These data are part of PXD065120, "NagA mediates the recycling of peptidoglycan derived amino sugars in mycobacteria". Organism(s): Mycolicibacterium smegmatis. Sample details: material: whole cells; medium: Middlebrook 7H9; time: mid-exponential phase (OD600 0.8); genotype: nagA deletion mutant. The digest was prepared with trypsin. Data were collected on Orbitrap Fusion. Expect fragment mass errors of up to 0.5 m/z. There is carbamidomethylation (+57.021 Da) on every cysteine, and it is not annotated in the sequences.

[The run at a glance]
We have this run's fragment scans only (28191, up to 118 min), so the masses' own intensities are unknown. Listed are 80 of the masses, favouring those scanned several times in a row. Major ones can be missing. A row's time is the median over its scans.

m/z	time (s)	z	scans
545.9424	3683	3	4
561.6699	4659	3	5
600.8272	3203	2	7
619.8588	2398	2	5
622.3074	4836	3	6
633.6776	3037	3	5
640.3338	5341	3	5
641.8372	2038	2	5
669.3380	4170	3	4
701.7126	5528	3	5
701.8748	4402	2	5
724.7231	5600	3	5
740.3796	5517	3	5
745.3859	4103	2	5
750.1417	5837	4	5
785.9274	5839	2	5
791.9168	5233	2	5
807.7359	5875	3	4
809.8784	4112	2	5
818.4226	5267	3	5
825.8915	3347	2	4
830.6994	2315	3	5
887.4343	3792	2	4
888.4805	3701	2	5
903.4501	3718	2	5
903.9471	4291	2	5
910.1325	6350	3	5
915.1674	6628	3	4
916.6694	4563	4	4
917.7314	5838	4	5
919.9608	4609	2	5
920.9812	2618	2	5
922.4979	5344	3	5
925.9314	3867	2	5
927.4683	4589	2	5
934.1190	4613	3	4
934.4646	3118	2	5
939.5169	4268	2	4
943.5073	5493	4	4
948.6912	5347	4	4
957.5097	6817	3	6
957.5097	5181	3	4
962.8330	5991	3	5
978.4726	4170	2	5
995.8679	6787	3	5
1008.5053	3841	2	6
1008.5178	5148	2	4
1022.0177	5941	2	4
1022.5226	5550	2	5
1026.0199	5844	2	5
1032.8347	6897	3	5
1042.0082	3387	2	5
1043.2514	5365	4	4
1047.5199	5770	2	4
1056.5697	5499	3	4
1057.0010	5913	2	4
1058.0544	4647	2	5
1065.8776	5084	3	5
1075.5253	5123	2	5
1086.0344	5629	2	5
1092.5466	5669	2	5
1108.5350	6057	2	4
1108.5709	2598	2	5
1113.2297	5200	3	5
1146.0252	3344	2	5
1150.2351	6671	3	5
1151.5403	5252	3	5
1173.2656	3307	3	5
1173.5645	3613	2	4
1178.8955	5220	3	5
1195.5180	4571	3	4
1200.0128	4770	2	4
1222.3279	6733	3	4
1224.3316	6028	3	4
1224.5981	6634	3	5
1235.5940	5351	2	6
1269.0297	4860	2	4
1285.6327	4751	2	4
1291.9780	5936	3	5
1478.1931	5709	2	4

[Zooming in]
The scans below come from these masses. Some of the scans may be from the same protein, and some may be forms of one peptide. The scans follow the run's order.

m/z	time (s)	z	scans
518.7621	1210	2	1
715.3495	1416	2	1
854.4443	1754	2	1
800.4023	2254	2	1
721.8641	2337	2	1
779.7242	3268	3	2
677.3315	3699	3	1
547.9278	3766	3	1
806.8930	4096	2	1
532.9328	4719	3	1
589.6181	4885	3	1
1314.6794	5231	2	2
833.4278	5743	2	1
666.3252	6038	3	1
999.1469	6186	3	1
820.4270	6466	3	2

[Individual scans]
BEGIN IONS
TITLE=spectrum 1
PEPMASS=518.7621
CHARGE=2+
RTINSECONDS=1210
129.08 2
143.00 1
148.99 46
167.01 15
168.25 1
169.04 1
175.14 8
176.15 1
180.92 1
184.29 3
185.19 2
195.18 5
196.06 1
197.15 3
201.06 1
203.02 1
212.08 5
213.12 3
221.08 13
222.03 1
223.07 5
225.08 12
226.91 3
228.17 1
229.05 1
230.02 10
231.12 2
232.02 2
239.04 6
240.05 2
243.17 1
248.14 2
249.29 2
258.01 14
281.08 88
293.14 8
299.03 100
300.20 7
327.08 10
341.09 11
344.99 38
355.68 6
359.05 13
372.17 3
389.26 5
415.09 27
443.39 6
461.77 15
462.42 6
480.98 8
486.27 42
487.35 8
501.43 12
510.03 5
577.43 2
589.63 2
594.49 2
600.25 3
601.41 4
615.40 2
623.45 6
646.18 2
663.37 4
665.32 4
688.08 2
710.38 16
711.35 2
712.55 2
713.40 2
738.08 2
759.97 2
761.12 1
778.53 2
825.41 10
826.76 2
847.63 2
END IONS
Peak assignments: y1 (175.14) | y3 (389.26) | y4 (486.27) | y5 (623.45) | y6 (710.38) | y6++ (355.68) | y7 (825.41) | y8++ (461.77) | b2 (212.08) | b3 (327.08) | y3-NH3 (372.17) | b2-NH3 (195.18) | a3 (299.03) | y4 13C (487.35) | y6 13C (711.35)
Top candidate: NPDSHPTLR (very strong, 99%)

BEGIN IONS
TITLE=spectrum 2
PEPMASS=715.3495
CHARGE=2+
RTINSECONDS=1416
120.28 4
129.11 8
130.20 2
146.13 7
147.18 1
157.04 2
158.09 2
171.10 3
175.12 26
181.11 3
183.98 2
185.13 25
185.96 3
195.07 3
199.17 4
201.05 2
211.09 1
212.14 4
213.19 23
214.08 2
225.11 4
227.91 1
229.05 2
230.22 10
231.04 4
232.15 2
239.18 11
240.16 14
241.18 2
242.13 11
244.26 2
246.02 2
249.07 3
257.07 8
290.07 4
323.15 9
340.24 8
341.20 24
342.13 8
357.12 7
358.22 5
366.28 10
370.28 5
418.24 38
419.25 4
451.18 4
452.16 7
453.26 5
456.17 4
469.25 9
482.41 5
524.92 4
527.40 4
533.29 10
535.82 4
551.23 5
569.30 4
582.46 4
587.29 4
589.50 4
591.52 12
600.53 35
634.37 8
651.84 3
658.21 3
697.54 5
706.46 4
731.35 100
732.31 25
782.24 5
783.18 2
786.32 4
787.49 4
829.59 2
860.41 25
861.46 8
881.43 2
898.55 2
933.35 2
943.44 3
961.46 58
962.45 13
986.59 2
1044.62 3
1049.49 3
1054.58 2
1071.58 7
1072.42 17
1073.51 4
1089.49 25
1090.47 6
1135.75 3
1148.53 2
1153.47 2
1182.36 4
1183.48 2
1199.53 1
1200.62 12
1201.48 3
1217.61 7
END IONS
Peak assignments: y1 (175.12) | y2 (290.07) | y4 (418.24) | y5 (533.29) | y6 (634.37) | y7 (731.35) | y7++ (366.28) | y8 (860.41) | y9 (961.46) | y10 (1089.49) | y11 (1217.61) | b2 (213.19) | b3 (341.20) | b4 (469.25) | y1-NH3 (158.09) | y9-H2O (943.44) | y10-H2O (1071.58) | y10-NH3 (1072.42) | y11-H2O (1199.53) | y11-NH3 (1200.62) | y11-H2O++ (600.53) | b2-H2O (195.07) | b3-H2O (323.15) | a2 (185.13) | y4 13C (419.25) | y7 13C (732.31) | y8 13C (861.46) | y9 13C (962.45) | y10-NH3 13C (1073.51) | y10 13C (1090.47) | y11-NH3 13C (1201.48)
Top candidate: VLQQTEPTDGADR (very strong, 99%)

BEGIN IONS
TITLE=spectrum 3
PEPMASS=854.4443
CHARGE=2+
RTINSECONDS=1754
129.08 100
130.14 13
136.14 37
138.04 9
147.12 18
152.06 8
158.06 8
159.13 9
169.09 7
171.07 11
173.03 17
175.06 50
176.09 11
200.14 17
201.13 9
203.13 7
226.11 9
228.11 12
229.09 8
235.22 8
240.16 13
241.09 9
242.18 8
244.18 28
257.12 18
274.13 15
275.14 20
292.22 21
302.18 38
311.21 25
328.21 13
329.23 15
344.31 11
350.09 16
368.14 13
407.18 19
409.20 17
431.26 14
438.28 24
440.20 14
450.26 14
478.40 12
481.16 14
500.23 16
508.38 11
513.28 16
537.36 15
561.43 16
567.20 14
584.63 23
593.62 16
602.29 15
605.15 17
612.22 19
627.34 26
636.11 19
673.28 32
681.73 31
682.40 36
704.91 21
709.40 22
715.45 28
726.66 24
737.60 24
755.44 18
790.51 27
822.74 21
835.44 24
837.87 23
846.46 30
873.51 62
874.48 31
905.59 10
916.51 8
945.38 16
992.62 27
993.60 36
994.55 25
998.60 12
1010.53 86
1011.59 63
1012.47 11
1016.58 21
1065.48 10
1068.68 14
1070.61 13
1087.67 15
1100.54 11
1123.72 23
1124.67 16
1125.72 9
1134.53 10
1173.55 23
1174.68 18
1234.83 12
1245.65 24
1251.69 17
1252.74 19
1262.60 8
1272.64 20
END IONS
Peak assignments: y1 (175.06) | y3 (409.20) | y5 (673.28) | y7 (873.51) | y8 (1010.53) | y9 (1123.72) | y10 (1251.69) | b2 (200.14) | b3 (329.23) | b7 (835.44) | y1-NH3 (158.06) | b3-H2O (311.21) | b4-NH3 (440.20) | b5-H2O (567.20) | immonium Y (136.14) | y7 13C (874.48) | y8 13C (1011.59) | y9 13C (1124.67)
Top candidate: AKEQQLHSLTYAYR (strong, 95%); alternatively KAEQQLHSLTYAYR (very weak, 5%)

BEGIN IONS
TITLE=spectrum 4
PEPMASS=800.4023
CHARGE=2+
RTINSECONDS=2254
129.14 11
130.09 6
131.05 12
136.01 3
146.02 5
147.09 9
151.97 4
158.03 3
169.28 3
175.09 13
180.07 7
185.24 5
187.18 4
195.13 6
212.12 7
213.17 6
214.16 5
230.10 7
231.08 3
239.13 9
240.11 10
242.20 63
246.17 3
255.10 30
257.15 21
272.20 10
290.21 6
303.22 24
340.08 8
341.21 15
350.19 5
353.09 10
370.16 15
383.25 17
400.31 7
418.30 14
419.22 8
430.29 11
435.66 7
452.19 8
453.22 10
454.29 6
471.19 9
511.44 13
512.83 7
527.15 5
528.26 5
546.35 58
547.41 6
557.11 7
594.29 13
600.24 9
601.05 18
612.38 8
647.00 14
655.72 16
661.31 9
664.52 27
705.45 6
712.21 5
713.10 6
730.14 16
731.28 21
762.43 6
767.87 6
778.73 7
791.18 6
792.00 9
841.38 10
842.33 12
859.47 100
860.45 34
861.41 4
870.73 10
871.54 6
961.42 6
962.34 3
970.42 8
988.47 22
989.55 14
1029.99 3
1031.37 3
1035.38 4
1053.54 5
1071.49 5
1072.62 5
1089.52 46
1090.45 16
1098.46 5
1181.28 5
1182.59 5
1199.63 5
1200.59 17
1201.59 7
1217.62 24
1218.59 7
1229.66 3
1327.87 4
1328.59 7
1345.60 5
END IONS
Peak assignments: y1 (147.09) | y2 (303.22) | y3 (418.30) | y5 (546.35) | y6 (661.31) | y7 (762.43) | y8 (859.47) | y8++ (430.29) | y9 (988.47) | y10 (1089.52) | y11 (1217.62) | y12 (1345.60) | y13++ (730.14) | b2 (255.10) | b3 (383.25) | b4 (511.44) | b5 (612.38) | b11 (1182.59) | y1-H2O (129.14) | y3-H2O (400.31) | y4-H2O (471.19) | y9-H2O (970.42) | y10-H2O (1071.49) | y11-H2O (1199.63) | y11-NH3 (1200.59) | y12-NH3 (1328.59) | y12-H2O++ (664.52) | b5-H2O (594.29) | y5 13C (547.41) | y8 13C (860.45) | y9 13C (989.55) | y10 13C (1090.45) | y11-NH3 13C (1201.59) | y11 13C (1218.59)
Top candidate: (+42.01)-VLQQTEPTDGADRK (very strong, 99%)

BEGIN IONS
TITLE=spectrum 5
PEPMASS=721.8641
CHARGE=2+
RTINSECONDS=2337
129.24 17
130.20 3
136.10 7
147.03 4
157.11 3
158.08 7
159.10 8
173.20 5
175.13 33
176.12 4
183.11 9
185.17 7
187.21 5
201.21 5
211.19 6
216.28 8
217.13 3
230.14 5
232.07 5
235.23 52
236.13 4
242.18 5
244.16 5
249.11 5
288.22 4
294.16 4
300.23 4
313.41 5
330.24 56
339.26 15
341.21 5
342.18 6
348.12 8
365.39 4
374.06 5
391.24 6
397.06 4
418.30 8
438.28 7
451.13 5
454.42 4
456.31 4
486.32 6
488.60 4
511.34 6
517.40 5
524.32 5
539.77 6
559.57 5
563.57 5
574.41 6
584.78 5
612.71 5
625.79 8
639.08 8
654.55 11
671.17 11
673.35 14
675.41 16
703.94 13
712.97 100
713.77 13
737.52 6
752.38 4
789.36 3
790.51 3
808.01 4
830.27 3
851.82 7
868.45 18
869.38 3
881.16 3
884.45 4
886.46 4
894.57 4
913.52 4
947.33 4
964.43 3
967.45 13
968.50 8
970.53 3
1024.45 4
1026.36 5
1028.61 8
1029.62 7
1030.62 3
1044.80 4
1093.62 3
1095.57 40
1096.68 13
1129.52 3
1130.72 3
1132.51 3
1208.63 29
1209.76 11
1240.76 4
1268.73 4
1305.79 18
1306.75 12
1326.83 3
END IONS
Peak assignments: y1 (175.13) | y4 (418.30) | y5 (517.40) | y6 (574.41) | y7 (737.52) | y8 (868.45) | y9 (967.45) | y10 (1095.57) | y11 (1208.63) | y12 (1305.79) | b2 (235.23) | b3 (348.12) | b12 (1268.73) | y1-H2O (157.11) | b3-H2O (330.24) | precursor-H2O++ (712.97) | immonium Y (136.10) | y9 13C (968.50) | y10 13C (1096.68) | y11 13C (1209.76) | y12 13C (1306.75)
Top candidate: HPLQVMYGVGGER (very strong, 99%)

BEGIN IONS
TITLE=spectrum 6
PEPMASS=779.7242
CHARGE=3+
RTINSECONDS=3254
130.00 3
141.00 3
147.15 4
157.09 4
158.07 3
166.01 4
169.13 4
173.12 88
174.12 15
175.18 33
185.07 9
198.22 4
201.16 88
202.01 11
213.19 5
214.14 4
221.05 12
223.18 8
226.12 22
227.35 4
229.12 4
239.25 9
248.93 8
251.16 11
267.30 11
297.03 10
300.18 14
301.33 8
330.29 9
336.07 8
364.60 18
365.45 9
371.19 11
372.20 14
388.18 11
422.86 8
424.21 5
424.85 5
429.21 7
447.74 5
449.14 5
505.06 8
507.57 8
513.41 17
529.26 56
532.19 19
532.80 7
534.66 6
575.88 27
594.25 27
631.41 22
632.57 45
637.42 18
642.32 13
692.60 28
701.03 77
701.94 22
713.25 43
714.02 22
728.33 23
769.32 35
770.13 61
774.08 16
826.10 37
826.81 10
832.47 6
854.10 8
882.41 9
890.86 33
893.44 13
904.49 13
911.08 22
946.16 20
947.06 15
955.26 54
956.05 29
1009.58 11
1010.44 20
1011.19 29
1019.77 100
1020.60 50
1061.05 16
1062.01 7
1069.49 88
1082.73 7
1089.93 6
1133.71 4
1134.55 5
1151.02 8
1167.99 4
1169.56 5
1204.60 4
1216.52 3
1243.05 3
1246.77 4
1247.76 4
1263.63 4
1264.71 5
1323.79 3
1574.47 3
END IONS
Peak assignments: y1 (175.18) | y3 (371.19) | y6 (728.33) | y10++ (575.88) | y11 (1263.63) | y11++ (632.57) | y12++ (701.03) | y13++ (769.32) | y13+++ (513.41) | y14++ (826.10) | y15++ (890.86) | y16++ (955.26) | y17++ (1019.77) | y18++ (1069.49) | y18+++ (713.25) | b2 (201.16) | b3 (300.18) | b4 (429.21) | y1-H2O (157.09) | y16-H2O++ (946.16) | b10-H2O (1169.56) | a2 (173.12) | b10++ or y15+++ (594.25) | precursor-H2O+++ (774.08)
Top candidate: SLVEEELHHLSGYDNSRPVR (very strong, 99%)

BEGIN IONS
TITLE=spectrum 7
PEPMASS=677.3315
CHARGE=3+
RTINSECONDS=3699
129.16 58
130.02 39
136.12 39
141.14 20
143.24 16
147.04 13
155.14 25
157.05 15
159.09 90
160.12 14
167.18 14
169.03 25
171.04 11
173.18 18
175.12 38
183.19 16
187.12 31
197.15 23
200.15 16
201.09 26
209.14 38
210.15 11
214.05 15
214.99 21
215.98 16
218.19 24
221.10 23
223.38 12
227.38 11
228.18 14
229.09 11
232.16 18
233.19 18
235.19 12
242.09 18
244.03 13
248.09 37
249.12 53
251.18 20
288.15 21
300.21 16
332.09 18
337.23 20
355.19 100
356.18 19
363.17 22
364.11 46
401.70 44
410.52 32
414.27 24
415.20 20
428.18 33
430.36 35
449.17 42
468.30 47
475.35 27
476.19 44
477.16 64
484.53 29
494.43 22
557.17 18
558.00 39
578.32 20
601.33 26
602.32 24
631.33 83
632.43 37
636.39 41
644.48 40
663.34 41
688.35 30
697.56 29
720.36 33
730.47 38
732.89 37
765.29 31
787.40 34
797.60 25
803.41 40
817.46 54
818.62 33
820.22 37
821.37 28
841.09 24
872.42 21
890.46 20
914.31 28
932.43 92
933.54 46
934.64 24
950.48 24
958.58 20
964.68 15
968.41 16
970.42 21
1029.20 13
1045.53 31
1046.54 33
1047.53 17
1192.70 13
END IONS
Peak assignments: y1 (147.04) | y2 (218.19) | y3 (355.19) | y4 (468.30) | y5 (631.33) | y6 (730.47) | y7 (817.46) | y8 (932.43) | y9 (1045.53) | y10 (1192.70) | y2-H2O (200.15) | y2-NH3 (201.09) | y3-H2O (337.23) | b2-NH3 (249.12) | b3-H2O (363.17) | b4-H2O (476.19) | b2-H2O or b4++ (248.09) | immonium Y (136.12) | immonium W (159.09) | y3 13C (356.18) | y5 13C (632.43) | y7 13C (818.62) | y8 13C (933.54)
Top candidate: QHDIWGTM(+15.99)LDSVYLHAK (very strong, 99%)

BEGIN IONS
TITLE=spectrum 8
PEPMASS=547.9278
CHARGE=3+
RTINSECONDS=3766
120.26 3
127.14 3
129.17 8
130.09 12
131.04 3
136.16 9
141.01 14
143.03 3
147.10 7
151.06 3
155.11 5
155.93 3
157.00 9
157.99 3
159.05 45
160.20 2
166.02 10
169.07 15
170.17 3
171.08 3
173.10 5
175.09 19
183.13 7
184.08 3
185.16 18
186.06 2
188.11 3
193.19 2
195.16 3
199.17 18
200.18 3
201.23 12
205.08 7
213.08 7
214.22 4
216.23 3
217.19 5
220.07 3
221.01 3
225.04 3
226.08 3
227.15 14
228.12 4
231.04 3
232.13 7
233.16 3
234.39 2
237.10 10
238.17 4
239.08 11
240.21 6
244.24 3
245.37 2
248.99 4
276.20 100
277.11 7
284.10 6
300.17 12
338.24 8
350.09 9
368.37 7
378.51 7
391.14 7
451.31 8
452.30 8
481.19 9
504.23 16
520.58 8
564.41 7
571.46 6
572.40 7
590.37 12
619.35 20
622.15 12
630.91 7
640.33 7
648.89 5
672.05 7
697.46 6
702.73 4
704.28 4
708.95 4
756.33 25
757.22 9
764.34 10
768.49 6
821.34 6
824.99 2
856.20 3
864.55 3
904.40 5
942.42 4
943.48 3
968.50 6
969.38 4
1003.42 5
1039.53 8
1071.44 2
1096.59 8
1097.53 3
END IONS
Peak assignments: y1 (175.09) | y2 (276.20) | y3 (391.14) | y4 (504.23) | y5 (619.35) | y6 (756.33) | y7 (942.42) | y8 (1039.53) | y8++ (520.58) | y9 (1096.59) | y10++ (622.15) | y13++ (764.34) | b3 (300.17) | b2-H2O (169.07) | immonium W (159.05) | y6 13C (757.22) | y9 13C (1097.53)
Top candidate: DALVM(+15.99)GPWHDIDTR (very strong, 99%)

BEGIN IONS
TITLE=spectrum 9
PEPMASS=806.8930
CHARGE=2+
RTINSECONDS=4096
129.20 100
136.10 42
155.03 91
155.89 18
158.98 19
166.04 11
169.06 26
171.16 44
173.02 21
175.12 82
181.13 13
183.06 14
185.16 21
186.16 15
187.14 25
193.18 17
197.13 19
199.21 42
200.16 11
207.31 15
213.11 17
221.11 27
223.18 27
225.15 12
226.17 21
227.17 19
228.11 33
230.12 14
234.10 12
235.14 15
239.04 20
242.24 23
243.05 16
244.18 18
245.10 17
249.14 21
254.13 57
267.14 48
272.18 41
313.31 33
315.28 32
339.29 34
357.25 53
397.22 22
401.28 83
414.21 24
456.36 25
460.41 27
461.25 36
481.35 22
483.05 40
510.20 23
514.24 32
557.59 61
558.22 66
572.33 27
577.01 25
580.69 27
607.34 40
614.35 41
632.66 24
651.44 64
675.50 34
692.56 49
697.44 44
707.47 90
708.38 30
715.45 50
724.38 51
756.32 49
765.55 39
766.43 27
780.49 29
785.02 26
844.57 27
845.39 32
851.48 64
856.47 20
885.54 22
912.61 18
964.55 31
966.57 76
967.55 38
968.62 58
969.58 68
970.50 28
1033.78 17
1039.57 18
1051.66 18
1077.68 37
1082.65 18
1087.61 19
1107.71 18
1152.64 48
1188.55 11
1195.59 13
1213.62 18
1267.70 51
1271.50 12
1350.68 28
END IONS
Peak assignments: y1 (175.12) | y3 (401.28) | y4 (514.24) | y5 (651.44) | y6 (780.49) | y7 (851.48) | y8 (966.57) | y9 (1152.64) | y9++ (577.01) | y10 (1267.70) | y12++ (756.32) | b2 (199.21) | b4 (461.25) | b2-H2O (181.13) | a2 (171.16) | immonium W (158.98) | y8 13C (967.55)
Top candidate: TPM(+15.99)DWDAEHILLR (very strong, 99%)

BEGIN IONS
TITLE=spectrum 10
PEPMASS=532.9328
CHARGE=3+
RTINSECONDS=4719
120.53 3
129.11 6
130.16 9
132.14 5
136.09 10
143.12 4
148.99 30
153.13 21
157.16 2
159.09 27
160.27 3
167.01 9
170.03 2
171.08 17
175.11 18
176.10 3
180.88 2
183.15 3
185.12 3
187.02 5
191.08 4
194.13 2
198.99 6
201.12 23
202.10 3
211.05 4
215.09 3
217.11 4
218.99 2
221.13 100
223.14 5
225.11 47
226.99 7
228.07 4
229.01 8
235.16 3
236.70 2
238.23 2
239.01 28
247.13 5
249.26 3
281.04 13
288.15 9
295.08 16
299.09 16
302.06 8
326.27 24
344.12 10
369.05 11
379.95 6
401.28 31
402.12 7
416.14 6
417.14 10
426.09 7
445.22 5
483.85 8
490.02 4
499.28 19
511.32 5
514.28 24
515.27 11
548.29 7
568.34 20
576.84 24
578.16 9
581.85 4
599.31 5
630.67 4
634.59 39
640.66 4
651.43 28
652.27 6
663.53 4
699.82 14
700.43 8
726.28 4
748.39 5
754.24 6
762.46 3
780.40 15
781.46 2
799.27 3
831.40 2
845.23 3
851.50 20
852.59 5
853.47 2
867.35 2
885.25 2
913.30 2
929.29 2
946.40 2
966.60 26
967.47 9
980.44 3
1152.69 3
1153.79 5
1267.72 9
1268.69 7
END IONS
Compared with scan 9, the neutral mass is about 15.99 Da lighter. Shared peaks include that scan's y4, y5, y6, y7, y8, y9, y9++ and y10. Shifted by that mass, divided by the ion's charge: scan 9's b4 to 445.22, y12++ to 748.39.
Peak assignments: y1 (175.11) | y2 (288.15) | y3 (401.28) | y3++ (201.12) | y4 (514.28) | y5 (651.43) | y5++ (326.27) | y6 (780.40) | y7 (851.50) | y8 (966.60) | y8++ (483.85) | y9 (1152.69) | y9++ (576.84) | y10 (1267.72) | y10++ (634.59) | y11++ (699.82) | y12++ (748.39) | y12+++ (499.28) | b4 (445.22) | b8 (946.40) | y6-H2O (762.46) | b7-H2O (799.27) | a2 (171.08) | a3 (302.06) | immonium W (159.09) | y3 13C (402.12) | y4 13C (515.27) | y5 13C (652.27) | y6 13C (781.46) | y7 13C (852.59) | y8 13C (967.47) | y10 13C (1268.69)
Top candidate: TPMDWDAEHILLR (very strong, 99%)

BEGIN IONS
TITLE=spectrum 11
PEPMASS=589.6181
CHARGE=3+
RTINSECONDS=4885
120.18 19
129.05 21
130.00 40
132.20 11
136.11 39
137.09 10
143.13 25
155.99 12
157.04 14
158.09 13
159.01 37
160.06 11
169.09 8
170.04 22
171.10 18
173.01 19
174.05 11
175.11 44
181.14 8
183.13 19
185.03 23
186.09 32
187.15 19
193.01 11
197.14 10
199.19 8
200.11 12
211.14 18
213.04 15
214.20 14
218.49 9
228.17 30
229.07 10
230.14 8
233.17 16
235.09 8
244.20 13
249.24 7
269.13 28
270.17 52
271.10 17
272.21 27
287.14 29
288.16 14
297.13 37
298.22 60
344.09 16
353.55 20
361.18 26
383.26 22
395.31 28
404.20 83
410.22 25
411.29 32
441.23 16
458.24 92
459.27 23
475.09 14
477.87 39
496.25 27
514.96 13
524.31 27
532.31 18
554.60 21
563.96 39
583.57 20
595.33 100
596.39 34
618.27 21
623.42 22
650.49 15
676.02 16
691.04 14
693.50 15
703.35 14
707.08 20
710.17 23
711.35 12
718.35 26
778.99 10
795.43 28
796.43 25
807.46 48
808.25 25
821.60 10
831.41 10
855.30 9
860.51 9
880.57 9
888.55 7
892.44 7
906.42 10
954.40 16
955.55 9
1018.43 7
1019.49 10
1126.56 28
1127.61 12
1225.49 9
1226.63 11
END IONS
Peak assignments: y1 (175.11) | y2 (361.18) | y2++ (181.14) | y3 (458.24) | y4 (595.33) | y6 (807.46) | y6++ (404.20) | y7 (954.40) | y7++ (477.87) | y9 (1126.56) | y9++ (563.96) | b2-H2O (297.13) | b3-H2O (410.22) | b4-H2O (524.31) | b7-H2O (795.43) | a2 (287.14) | y4++ or b2-NH3 (298.22) | immonium F (120.18) | immonium W (159.01) | y3 13C (459.27) | y4 13C (596.39) | y7 13C (955.55) | y9 13C (1127.61)
Top candidate: QWINVGDFPDHPWR (very strong, 99%)

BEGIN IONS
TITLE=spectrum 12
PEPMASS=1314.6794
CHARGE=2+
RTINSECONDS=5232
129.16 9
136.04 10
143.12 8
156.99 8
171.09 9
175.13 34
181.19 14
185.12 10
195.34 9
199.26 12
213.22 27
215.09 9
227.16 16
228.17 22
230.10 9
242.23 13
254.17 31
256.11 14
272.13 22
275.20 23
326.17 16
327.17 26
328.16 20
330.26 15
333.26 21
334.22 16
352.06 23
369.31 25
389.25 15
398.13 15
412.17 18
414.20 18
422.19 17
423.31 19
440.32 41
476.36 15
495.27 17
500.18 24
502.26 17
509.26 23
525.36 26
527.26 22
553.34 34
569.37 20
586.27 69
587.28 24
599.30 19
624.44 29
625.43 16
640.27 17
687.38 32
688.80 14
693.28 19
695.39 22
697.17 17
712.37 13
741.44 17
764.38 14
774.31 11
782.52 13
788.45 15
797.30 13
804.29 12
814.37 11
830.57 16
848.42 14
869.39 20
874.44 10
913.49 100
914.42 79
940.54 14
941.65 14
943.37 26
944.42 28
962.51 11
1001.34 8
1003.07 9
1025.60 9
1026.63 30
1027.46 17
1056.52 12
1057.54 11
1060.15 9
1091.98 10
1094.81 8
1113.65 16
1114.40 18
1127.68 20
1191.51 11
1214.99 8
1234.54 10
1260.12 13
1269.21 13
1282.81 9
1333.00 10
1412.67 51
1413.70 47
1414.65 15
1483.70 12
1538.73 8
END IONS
Peak assignments: y1 (175.13) | y5 (586.27) | y6 (687.38) | y8 (913.49) | y9 (1026.63) | y10 (1113.65) | y13 (1412.67) | y14 (1483.70) | b2 (171.09) | b3 (272.13) | b9 (848.42) | b3-H2O (254.17) | b11-H2O (1056.52) | b12-H2O (1127.68) | a2 (143.12) | immonium Y (136.04) | y5 13C (587.28) | y9 13C (1027.46) | y13 13C (1413.70)
Top candidate: GLTYSPTGALLAAPTTSLPETPQGER (strong, 90%)

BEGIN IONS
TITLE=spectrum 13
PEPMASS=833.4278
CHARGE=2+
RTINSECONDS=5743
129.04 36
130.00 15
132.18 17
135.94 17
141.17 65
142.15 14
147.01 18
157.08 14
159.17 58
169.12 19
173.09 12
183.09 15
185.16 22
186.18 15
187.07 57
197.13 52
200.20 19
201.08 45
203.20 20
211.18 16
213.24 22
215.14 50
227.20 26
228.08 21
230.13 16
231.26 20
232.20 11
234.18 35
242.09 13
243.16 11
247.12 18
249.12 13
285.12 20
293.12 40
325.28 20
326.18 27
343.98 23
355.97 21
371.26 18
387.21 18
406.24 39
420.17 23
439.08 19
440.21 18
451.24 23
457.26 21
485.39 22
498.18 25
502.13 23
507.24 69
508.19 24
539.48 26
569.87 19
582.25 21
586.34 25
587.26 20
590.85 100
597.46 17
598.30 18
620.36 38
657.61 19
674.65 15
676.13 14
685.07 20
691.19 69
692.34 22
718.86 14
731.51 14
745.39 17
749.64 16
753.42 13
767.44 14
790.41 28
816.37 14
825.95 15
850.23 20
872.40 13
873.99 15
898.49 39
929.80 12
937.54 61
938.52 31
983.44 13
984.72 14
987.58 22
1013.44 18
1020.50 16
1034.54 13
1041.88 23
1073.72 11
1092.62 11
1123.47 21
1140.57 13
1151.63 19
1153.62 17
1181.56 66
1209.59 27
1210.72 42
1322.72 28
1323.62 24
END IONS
Peak assignments: y1 (147.01) | y2 (234.18) | y3 (420.17) | y4 (507.24) | y5 (620.36) | y6 (691.19) | y7 (790.41) | y8 (937.54) | y12 (1322.72) | b2 (215.14) | y1-H2O (129.04) | b2-H2O (197.13) | b3-H2O (326.18) | b5-H2O (498.18) | a2 (187.07) | immonium W (159.17) | y4 13C (508.19) | y6 13C (692.34) | y8 13C (938.52) | y12 13C (1323.62)
Top candidate: LTEGDNVFVALSWSK (very strong, 99%)

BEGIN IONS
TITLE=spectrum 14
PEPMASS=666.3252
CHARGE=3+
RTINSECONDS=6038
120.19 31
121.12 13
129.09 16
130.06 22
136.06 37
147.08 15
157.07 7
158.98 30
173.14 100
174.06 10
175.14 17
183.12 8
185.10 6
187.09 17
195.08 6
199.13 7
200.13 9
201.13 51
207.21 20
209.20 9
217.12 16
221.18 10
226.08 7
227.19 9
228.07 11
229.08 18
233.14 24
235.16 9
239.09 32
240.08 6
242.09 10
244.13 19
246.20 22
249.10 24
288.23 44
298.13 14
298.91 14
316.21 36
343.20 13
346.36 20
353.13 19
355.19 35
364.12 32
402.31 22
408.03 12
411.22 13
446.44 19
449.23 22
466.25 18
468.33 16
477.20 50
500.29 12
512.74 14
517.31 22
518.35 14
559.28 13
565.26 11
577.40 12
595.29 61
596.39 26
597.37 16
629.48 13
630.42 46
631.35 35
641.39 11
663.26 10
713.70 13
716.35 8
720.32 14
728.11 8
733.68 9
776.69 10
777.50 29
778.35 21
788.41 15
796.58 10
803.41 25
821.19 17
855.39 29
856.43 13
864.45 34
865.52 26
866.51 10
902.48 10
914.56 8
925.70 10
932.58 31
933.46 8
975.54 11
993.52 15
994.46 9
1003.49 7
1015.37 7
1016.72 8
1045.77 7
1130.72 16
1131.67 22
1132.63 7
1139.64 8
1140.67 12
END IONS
Against scan 7, the neutral mass is about 33.02 Da lighter. Shared peaks include scan 7's y1, y3, y4, y5 and y8.
Peak assignments: y1 (147.08) | y3 (355.19) | y4 (468.33) | y5 (631.35) | y5++ (316.21) | y8 (932.58) | b2 (249.10) | b3 (364.12) | b4 (477.20) | b4++ (239.09) | b5 (663.26) | b6 (720.32) | b7++ (411.22) | y1-H2O (129.09) | y1-NH3 (130.06) | y2-H2O (200.13) | y2-NH3 (201.13) | a2 (221.18) | a4 (449.23) | immonium Y (136.06) | immonium W (158.98) | y8 13C (933.46)
Top candidate: (-17.03)-QHDIWGTMLDSVYLHAK (very strong, 99%)

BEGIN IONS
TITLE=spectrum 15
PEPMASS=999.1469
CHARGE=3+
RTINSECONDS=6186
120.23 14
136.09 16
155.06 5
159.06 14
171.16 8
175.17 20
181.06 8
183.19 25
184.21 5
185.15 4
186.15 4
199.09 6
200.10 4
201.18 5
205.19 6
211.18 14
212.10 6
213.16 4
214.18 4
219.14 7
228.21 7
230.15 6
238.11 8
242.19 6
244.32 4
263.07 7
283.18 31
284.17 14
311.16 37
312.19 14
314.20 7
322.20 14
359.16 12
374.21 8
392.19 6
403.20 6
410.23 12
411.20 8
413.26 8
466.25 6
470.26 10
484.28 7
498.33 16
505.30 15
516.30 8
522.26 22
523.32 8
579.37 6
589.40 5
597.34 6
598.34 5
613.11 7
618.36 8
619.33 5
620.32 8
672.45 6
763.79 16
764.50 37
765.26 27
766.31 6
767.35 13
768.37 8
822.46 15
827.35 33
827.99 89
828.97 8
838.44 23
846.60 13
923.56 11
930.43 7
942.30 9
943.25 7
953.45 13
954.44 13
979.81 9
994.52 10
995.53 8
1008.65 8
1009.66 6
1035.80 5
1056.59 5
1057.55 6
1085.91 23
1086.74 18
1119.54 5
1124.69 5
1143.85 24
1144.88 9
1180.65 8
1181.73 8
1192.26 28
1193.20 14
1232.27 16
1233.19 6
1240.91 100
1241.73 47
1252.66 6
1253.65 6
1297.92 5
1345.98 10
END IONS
Peak assignments: y4 (484.28) | y5 (597.34) | y8 (822.46) | y9 (923.56) | y10 (994.52) | y11 (1180.65) | y14++ (763.79) | b2 (311.16) | b3 (410.23) | y4-H2O (466.25) | y5-H2O (579.37) | b3-H2O (392.19) | a2 (283.18) | immonium F (120.23) | immonium Y (136.09) | immonium W (159.06) | y10 13C (995.53)
Top candidate: YFVVTQWESEEAFQAWATGPAIEAHK (strong, 90%)

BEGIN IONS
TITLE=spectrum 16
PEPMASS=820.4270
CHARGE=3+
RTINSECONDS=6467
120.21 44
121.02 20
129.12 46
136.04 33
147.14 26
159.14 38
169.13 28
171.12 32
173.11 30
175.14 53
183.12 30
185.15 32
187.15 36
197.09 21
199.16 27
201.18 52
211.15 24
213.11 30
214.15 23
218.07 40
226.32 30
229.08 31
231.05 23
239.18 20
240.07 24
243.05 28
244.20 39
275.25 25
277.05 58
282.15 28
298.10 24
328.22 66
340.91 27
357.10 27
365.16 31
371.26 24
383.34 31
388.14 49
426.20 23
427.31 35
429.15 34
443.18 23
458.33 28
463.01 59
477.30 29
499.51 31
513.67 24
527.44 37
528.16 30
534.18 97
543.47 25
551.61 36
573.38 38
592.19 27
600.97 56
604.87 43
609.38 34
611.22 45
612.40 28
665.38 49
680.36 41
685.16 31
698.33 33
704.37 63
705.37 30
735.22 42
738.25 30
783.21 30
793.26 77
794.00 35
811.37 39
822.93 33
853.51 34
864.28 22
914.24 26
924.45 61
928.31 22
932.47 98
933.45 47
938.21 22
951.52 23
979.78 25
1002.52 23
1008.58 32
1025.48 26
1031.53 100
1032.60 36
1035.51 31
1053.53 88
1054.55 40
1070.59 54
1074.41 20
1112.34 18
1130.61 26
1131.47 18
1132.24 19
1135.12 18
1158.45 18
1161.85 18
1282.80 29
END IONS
Peak assignments: y2 (218.07) | y5 (477.30) | y5++ (239.18) | y6 (534.18) | y8 (704.37) | y10 (932.47) | y11 (1031.53) | y12 (1130.61) | b7 (611.22) | b8 (698.33) | b9 (811.37) | b10 (924.45) | b11 (1053.53) | b12++ (600.97) | b13++ (665.38) | b18++ (928.31) | y19-H2O++ (951.52) | a11 (1025.48) | b21++ or b11-H2O (1035.51) | immonium F (120.21) | y8 13C (705.37) | y10 13C (933.45) | y11 13C (1032.60) | b11 13C (1054.55) | y12 13C (1131.47)
Top candidate: NPVATGASLLEFEVVLDVAGSGDKA (very strong, 98%)

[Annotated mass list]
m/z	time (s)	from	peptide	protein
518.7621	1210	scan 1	NPDSHPTLR	MSMEG_4535
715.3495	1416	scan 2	VLQQTEPTDGADR	MSMEG_4535
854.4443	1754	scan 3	AKEQQLHSLTYAYR	rplT
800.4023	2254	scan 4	(+42.01)-VLQQTEPTDGADRK	MSMEG_4535
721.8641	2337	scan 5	HPLQVMYGVGGER	MSMEG_4535
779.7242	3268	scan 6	SLVEEELHHLSGYDNSRPVR	MSMEG_4535
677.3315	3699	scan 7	QHDIWGTM(+15.99)LDSVYLHAK	MSMEG_4535
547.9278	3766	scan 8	DALVM(+15.99)GPWHDIDTR	MSMEG_4535
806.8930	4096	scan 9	TPM(+15.99)DWDAEHILLR	MSMEG_4535
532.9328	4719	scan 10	TPMDWDAEHILLR	MSMEG_4535
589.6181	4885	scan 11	QWINVGDFPDHPWR	MSMEG_4535
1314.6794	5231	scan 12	GLTYSPTGALLAAPTTSLPETPQGER	MSMEG_4535
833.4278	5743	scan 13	LTEGDNVFVALSWSK	MSMEG_4535
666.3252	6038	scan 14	(-17.03)-QHDIWGTMLDSVYLHAK	MSMEG_4535
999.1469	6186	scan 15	YFVVTQWESEEAFQAWATGPAIEAHK	Antibiotic biosynthesis monooxygenase (I7GFE7)
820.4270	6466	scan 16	NPVATGASLLEFEVVLDVAGSGDKA	Antibiotic biosynthesis monooxygenase (I7GFE7)

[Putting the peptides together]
- Scans 1, 2, 4, 5, 6, 7, 8, 9, 10, 11, 12, 13 and 14: 11 peptides of Trehalase (MSMEG_4535, A0R0W9). These scans cover residues 2-15, 125-138, 145-157, 202-210, 230-244, 267-280, 292-317, 364-396 and 406-422 of its 668 residues.
- Scans 15 and 16: 2 peptides of Antibiotic biosynthesis monooxygenase (MSMEI_5928, I7GFE7). These scans cover residues 51-76 and 81-105 of its 105 residues.